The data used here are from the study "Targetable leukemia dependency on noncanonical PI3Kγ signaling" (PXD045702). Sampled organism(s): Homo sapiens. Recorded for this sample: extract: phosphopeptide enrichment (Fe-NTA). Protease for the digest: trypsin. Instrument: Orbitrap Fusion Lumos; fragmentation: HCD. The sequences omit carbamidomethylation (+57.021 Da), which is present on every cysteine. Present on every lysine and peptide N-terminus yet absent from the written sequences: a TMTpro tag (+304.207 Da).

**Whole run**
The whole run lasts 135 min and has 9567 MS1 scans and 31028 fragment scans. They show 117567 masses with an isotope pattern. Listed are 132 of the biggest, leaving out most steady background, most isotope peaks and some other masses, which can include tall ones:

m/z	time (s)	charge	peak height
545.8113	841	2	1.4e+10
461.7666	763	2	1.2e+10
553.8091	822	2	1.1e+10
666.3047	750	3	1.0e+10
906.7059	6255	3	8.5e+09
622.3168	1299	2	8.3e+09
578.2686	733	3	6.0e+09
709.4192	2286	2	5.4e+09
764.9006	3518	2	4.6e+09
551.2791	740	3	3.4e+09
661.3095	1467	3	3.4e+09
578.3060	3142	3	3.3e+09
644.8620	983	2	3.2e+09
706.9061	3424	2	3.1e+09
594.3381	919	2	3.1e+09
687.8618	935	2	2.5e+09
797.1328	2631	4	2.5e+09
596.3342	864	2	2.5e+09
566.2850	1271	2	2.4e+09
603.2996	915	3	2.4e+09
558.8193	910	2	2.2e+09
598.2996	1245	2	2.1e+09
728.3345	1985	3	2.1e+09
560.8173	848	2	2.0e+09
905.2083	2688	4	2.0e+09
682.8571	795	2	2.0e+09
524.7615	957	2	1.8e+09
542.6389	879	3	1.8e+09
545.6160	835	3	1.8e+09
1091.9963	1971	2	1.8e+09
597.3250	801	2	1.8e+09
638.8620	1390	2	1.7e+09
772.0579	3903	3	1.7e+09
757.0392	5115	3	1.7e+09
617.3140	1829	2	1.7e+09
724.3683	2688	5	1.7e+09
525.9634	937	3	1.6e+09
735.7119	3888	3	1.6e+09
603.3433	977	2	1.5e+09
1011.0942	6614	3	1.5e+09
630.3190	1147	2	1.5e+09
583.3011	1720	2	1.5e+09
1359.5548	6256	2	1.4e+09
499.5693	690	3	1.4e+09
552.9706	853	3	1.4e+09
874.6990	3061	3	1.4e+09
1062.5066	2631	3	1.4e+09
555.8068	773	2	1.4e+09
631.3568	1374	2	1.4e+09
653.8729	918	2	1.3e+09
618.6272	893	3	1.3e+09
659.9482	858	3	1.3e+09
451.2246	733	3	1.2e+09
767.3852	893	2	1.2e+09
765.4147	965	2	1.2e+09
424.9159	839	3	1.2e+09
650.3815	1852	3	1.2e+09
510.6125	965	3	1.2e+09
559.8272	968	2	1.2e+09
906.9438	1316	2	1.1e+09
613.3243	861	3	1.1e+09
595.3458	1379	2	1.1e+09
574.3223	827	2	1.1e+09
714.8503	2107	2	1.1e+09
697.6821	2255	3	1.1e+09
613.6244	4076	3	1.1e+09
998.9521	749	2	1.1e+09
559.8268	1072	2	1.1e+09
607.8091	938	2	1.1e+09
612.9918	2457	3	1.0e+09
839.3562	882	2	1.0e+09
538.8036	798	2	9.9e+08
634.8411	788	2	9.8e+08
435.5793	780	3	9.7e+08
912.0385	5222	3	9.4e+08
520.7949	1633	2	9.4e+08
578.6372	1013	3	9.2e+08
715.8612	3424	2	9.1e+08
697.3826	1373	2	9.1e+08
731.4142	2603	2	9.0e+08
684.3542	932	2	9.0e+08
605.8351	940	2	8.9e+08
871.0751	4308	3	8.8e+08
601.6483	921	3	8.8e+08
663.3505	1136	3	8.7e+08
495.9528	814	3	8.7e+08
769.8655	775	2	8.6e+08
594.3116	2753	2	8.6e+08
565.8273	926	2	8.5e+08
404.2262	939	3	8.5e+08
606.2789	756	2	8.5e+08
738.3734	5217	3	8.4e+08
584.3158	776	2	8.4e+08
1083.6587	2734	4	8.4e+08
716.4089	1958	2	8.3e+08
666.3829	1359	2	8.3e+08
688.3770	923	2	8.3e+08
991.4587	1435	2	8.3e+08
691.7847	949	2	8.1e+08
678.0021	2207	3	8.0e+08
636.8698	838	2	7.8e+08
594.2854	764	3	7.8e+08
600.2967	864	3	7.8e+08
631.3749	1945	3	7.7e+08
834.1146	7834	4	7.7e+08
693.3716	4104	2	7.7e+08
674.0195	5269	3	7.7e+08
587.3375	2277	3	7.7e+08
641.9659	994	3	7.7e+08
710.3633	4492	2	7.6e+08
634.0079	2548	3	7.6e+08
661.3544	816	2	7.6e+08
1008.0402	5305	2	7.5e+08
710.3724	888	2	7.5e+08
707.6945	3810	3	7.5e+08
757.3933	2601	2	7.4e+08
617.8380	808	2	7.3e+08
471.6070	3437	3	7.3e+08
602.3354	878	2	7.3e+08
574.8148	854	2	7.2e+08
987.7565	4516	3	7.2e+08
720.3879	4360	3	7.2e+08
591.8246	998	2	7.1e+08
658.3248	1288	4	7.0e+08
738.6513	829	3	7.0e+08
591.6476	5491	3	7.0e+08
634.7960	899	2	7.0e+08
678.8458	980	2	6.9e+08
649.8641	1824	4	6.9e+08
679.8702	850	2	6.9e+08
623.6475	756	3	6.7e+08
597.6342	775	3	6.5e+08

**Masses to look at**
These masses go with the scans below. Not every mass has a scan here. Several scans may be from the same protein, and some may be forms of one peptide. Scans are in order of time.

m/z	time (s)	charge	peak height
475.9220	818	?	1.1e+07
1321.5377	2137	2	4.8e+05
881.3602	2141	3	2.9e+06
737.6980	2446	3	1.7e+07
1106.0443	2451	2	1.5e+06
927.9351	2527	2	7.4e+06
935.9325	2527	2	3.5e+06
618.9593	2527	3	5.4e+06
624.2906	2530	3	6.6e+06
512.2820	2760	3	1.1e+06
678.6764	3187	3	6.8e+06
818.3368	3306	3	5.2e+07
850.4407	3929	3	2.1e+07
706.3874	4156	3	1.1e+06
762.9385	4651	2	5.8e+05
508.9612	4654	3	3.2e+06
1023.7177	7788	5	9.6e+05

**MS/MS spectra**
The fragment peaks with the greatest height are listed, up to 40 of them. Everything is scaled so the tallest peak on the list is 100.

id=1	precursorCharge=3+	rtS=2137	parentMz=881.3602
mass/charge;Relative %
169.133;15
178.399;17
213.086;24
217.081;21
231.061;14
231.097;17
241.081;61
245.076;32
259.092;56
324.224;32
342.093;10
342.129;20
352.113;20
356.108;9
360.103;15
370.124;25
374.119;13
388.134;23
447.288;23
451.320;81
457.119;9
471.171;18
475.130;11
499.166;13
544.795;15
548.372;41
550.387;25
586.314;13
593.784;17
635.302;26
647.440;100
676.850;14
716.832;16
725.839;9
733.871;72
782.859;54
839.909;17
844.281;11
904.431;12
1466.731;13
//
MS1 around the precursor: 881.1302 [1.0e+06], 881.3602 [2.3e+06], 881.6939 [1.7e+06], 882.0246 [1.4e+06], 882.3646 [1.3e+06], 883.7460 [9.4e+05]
Proposed peptide: RVS[+79.9663]VCAETYNPDEEEEDTD (0.85); alternatively none of these (0.15)
Assignments:
733.871	b10-H3PO4++
782.859	b10++
635.302	b8-H2O++
370.124	internal EEE-H2O
388.134	internal EEE
217.081	y2-H2O+
342.129	internal PDE
471.171	internal PDEE
593.784	b7++
839.909	b12-H3PO4++
716.832	b9-H2O++
544.795	b7-H3PO4++
676.850	b9-H3PO4++
1466.731	b10-H3PO4+
374.119	internal DEE
904.431	b13-H3PO4++
356.108	internal DEE-H2O
725.839	b9++

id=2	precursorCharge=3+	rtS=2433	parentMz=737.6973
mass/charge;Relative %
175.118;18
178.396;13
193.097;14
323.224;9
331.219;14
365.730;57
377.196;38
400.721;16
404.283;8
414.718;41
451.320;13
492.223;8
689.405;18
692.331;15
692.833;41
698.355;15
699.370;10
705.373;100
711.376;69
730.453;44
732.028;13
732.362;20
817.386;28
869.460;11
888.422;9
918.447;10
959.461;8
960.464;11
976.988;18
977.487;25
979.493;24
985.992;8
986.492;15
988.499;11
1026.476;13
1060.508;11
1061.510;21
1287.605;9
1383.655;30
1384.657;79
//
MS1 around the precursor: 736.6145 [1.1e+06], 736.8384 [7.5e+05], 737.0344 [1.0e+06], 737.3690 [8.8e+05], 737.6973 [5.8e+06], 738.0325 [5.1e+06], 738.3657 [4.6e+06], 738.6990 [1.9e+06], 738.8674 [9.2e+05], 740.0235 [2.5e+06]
Proposed peptide: VTRS[+79.9663]PPETAAPVEDMAR (0.99)
Assignments:
365.730	b4-H3PO4++
730.453	b4-H3PO4+
414.718	b4++
377.196	y3+
1383.655	y13+
817.386	y7+
732.362	p-NH3+++ iso1
175.118	y1+
692.331	y13++
331.219	b3++
732.028	p-NH3+++
1060.508	y10+
888.422	y8+
959.461	y9+
492.223	y4+
404.283	b1+

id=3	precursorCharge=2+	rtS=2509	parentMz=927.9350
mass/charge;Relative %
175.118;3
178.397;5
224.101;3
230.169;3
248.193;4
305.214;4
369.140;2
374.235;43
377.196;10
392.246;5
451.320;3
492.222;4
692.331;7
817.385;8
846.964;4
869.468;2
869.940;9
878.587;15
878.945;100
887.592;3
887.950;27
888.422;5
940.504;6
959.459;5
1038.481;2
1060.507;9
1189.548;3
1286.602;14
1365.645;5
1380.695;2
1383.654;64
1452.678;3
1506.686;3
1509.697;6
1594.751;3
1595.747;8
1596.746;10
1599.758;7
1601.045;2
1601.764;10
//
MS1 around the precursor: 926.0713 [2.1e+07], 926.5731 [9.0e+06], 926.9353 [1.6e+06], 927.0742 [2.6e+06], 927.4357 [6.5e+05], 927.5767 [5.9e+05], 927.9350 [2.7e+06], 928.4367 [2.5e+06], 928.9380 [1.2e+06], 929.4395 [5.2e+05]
Relative to scan 2, this peptide measures about 356.21 Da lighter. Recurring here: scan 2's y3+, y4+, y7+, y8+, y9+, y10+, y13+ and y13++.
Proposed peptide: S[+79.9663]PPETAAPVEDMAR (0.99)
Assignments:
878.945	p-H3PO4++
1383.654	y13+
1286.602	y12+
377.196	y3+
1060.507	y10+
817.385	y7+
692.331	y13++
940.504	b7-H3PO4+
888.422	y8+
1365.645	y13-H2O+
959.459	y9+
492.222	y4+
305.214	whole tag
1189.548	y11+
175.118	y1+
869.468	b6-H3PO4+
1380.695	b11-H3PO4+
1038.481	b7+

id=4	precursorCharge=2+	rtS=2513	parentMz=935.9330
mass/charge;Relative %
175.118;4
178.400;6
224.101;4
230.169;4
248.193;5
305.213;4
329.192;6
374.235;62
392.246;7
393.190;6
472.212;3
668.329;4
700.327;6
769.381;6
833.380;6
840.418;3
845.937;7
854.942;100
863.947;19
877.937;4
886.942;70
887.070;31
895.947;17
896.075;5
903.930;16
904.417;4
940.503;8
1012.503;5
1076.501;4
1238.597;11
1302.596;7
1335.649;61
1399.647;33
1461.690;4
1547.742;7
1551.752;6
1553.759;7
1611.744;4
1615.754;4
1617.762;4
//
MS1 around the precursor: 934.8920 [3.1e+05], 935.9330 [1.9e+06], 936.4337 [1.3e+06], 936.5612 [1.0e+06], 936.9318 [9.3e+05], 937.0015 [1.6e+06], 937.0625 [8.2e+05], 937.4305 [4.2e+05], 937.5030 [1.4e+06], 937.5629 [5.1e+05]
Compared with scan 3, the neutral mass is about 16.00 Da heavier. The peaks in common include that scan's y1+. Shifted by that mass: that scan's y3+ to 393.190, y7+ to 833.380, y8+ to 904.417, y10+ to 1076.501, y12+ to 1302.596.
Proposed peptide: S[+79.9663]PPETAAPVEDM[+15.9949]AR (0.99)
Assignments:
886.942	p-H3PO4++
1335.649	y13-CH4SO+
1399.647	y13+
903.930	p-CH4SO++
1238.597	y12-CH4SO+
940.503	b7-H3PO4+
1302.596	y12+
769.381	y7-CH4SO+
393.190	y3+
833.380	y7+
700.327	y13++
329.192	y3-CH4SO+
1012.503	y10-CH4SO+
305.213	whole tag
904.417	y8+
668.329	y13-CH4SO++
1076.501	y10+
175.118	y1+
472.212	b1+
840.418	y8-CH4SO+

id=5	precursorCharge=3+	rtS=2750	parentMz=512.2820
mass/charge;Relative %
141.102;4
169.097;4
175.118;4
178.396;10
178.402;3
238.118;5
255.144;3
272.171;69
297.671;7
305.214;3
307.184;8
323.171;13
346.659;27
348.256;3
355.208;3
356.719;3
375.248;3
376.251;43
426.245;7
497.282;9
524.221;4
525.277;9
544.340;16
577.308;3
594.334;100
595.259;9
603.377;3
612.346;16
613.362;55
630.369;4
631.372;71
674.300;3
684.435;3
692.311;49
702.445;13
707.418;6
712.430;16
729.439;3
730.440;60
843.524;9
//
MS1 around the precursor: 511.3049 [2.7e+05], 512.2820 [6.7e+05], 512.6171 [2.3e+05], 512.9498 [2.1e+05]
Proposed peptide: APASVLPAAT[+79.9663]PR (0.99)
Assignments:
594.334	y6-H3PO4+
631.372	b4+
272.171	y2+
730.440	b5+
613.362	b4-H2O+
692.311	y6+
376.251	b1+
346.659	y6++
712.430	b5-H2O+
544.340	b3+
702.445	a5+
595.259	y5+
497.282	y5-H3PO4+
843.524	b6+
297.671	y6-H3PO4++
426.245	y4-H3PO4+
707.418	y7-H3PO4+
169.097	internal PA
524.221	y4+
141.102	internal PA-CO
175.118	y1+
348.256	a1+
603.377	a4+
355.208	y3-H3PO4+
305.214	whole tag
255.144	y2-NH3+
674.300	y6-H2O+

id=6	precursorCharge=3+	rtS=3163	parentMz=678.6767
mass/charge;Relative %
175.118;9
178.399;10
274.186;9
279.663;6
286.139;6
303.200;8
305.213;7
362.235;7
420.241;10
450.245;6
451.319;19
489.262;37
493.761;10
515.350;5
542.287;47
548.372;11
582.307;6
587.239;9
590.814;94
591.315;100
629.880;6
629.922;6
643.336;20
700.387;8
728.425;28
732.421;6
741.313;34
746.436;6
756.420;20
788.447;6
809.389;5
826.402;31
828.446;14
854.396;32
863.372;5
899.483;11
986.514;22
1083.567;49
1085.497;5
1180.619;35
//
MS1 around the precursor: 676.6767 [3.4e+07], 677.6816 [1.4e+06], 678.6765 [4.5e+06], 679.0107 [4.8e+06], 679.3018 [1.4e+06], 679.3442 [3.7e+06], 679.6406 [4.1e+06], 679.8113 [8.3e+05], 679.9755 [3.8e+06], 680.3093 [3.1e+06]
Proposed peptide: DS[+79.9663]PGIPPSAGAHQLFR (0.99)
Assignments:
591.315	y11++ iso1
590.814	y11++
1083.567	y10+
542.287	y10++
489.262	b2-H3PO4+
1180.619	y11+
741.313	b4+
854.396	b5+
826.402	a5+
986.514	y9+
643.336	b4-H3PO4+
756.420	b5-H3PO4+
828.446	y7+
899.483	y8+
493.761	y9++
420.241	b1+
587.239	b2+
175.118	y1+
700.387	y5+
305.213	whole tag
450.245	y8++

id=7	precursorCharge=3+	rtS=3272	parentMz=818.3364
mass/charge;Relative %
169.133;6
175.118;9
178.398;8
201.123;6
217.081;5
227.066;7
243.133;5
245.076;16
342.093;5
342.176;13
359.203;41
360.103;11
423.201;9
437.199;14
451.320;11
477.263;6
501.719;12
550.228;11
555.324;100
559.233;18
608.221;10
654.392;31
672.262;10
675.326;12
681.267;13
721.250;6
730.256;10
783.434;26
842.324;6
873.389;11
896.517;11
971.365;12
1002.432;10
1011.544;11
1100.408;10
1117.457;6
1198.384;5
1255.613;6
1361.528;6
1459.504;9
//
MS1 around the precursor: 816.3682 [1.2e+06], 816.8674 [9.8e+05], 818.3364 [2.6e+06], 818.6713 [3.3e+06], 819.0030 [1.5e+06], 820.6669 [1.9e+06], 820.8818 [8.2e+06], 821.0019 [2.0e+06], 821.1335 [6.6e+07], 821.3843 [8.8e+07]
Proposed peptide: GDS[+79.9663]ES[+79.9663]EEDEDLEVPVPSR (0.99)
Assignments:
555.324	y5+
359.203	y3+
654.392	y6+
783.434	y7+
245.076	internal ED
342.176	y3-NH3+
675.326	b4-H3PO4+
971.365	b6-H3PO4+
896.517	y8+
360.103	internal DED
1011.544	y9+
1100.408	b7-H3PO4+
1459.504	b10-H3PO4+
175.118	y1+
227.066	internal ED-H2O
477.263	b2+
842.324	b5-H3PO4+
1255.613	y11+
342.093	internal DED-H2O
243.133	internal LE
1198.384	b7+
217.081	internal ED-CO

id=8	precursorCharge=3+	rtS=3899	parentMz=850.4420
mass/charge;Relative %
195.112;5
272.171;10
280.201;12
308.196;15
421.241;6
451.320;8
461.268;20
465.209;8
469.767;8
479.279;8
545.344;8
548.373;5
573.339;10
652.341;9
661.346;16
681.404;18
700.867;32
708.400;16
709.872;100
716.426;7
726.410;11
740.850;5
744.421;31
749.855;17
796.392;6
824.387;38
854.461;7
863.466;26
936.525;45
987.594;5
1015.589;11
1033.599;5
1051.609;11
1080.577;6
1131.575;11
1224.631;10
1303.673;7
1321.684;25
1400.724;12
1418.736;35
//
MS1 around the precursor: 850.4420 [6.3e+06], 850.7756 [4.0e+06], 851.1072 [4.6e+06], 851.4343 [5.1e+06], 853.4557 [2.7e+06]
Proposed peptide: SS[+79.9663]PPAPPLPPGSGSPGTPQALPR (0.75); alternatively S[+79.9663]SPPAPPLPPGSGSPGTPQALPR (0.15)
Assignments for the first candidate:
709.872	y15++
936.525	y9+
824.387	b5+
1418.736	y15+
700.867	y15-H2O++
863.466	y18++
1321.684	y14+
461.268	b2-H3PO4+
681.404	y6+
661.346	y14++
308.196	internal PPL
1400.724	y15-H2O+
1131.575	b8+
726.410	b5-H3PO4+
1224.631	y13+
573.339	internal PPAPPL
272.171	y2+
652.341	y14-H2O++
1303.673	y14-H2O+
854.461	y18-H2O++
1080.577	y11+
796.392	a5+
195.112	internal PP
1033.599	b8-H3PO4+

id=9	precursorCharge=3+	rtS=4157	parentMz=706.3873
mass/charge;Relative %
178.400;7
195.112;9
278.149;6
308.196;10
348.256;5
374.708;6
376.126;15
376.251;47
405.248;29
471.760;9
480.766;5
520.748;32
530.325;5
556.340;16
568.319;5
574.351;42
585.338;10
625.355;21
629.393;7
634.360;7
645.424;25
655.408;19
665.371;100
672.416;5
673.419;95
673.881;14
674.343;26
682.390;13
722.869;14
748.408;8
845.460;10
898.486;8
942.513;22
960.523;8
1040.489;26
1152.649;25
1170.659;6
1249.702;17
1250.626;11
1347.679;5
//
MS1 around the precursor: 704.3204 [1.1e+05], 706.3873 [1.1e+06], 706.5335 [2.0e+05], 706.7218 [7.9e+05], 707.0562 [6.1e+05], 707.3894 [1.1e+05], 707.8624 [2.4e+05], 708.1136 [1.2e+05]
Proposed peptide: APTVPPPLPPT[+79.9663]PPQPAR (0.99)
Assignments:
665.371	y6+
673.419	b4+
376.251	b1+
574.351	b3+
520.748	y9++
405.248	internal PPPL
1040.489	y9+
674.343	y12++
1152.649	y11-H3PO4+
645.424	a4+
942.513	y9-H3PO4+
625.355	y12-H3PO4++
655.408	b4-H2O+
1249.702	y12-H3PO4+
556.340	b3-H2O+
376.126	internal PPT[+79.9663]
673.881	y13-H3PO4++
722.869	y13++
1250.626	y11+
308.196	internal PPL
845.460	y8-H3PO4+
195.112	internal PP
471.760	y9-H3PO4++
748.408	y7-H3PO4+
374.708	y7-H3PO4++
1347.679	y12+
568.319	y5+
348.256	a1+

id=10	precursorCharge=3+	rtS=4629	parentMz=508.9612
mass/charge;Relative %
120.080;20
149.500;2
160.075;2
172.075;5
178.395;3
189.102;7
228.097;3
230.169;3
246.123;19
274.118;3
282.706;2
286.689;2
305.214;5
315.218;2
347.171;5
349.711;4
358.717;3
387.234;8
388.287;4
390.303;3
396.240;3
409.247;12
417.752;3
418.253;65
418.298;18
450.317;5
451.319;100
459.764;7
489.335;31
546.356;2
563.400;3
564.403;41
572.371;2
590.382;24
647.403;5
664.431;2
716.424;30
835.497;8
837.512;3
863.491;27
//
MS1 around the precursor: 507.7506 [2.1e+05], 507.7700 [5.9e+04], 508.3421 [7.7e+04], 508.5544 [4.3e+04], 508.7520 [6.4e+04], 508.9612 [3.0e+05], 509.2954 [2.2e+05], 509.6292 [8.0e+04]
Proposed peptide: IATGS[+79.9663]FLK (0.99)
Assignments:
451.319	y1+
564.403	y2+
489.335	b2+
716.424	b5-H3PO4+
863.491	b6-H3PO4+
590.382	b3+
120.080	imm. F
418.298	b1+
647.403	b4+
305.214	whole tag
390.303	a1+
837.512	y5-H3PO4+
572.371	b3-H2O+
282.706	y2++

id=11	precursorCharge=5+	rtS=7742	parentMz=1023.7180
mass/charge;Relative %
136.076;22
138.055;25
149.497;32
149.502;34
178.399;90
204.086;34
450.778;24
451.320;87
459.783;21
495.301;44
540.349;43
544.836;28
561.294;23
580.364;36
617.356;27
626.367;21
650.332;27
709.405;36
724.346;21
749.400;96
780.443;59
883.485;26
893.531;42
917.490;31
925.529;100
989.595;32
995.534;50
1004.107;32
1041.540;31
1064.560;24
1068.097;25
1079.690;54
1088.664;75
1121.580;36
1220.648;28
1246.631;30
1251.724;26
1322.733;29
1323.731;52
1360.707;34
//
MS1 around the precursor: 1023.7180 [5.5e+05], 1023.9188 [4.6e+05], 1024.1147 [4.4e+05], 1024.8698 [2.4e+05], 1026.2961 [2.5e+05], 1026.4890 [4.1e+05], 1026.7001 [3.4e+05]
Proposed peptide: no reliable match

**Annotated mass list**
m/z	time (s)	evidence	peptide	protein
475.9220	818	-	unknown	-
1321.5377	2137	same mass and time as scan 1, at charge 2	RVS[+79.9663]VCAETYNPDEEEEDTD	PRKAR2A
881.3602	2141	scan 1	RVS[+79.9663]VCAETYNPDEEEEDTD	PRKAR2A
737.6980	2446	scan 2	VTRS[+79.9663]PPETAAPVEDMAR	SH3BP1 (or a close relative)
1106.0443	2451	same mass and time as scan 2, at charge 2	VTRS[+79.9663]PPETAAPVEDMAR	SH3BP1 (or a close relative)
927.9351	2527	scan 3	S[+79.9663]PPETAAPVEDMAR	SH3BP1 (or a close relative)
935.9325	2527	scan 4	S[+79.9663]PPETAAPVEDM[+15.9949]AR	SH3BP1 (or a close relative)
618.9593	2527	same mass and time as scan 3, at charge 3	S[+79.9663]PPETAAPVEDMAR	SH3BP1 (or a close relative)
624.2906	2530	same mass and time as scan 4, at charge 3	S[+79.9663]PPETAAPVEDM[+15.9949]AR	SH3BP1 (or a close relative)
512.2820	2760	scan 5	APASVLPAAT[+79.9663]PR	PRKAR2A
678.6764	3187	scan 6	DS[+79.9663]PGIPPSAGAHQLFR	RPS6KA1
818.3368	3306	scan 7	GDS[+79.9663]ES[+79.9663]EEDEDLEVPVPSR	PRKAR2A
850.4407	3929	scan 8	SS[+79.9663]PPAPPLPPGSGSPGTPQALPR (site uncertain)	SH3BP1
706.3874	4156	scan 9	APTVPPPLPPT[+79.9663]PPQPAR	SH3BP1
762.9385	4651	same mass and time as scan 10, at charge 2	IATGS[+79.9663]FLK	PAICS
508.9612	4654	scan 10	IATGS[+79.9663]FLK	PAICS
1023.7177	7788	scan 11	unknown	-

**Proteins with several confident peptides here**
- Scans 1, 5 and 7: 3 peptides of cAMP-dependent protein kinase type II-alpha regulatory subunit (PRKAR2A, P13861). These scans cover residues 45-56, 76-93 and 97-115 of its 404 residues.
- Scans 2, 3, 4, 8 and 9: 4 peptides of SH3 domain-binding protein 1 (SH3BP1, Q9Y3L3). These scans cover residues 547-563, 585-607 and 616-632 of its 701 residues. 2 of the peptides could also come from a close relative.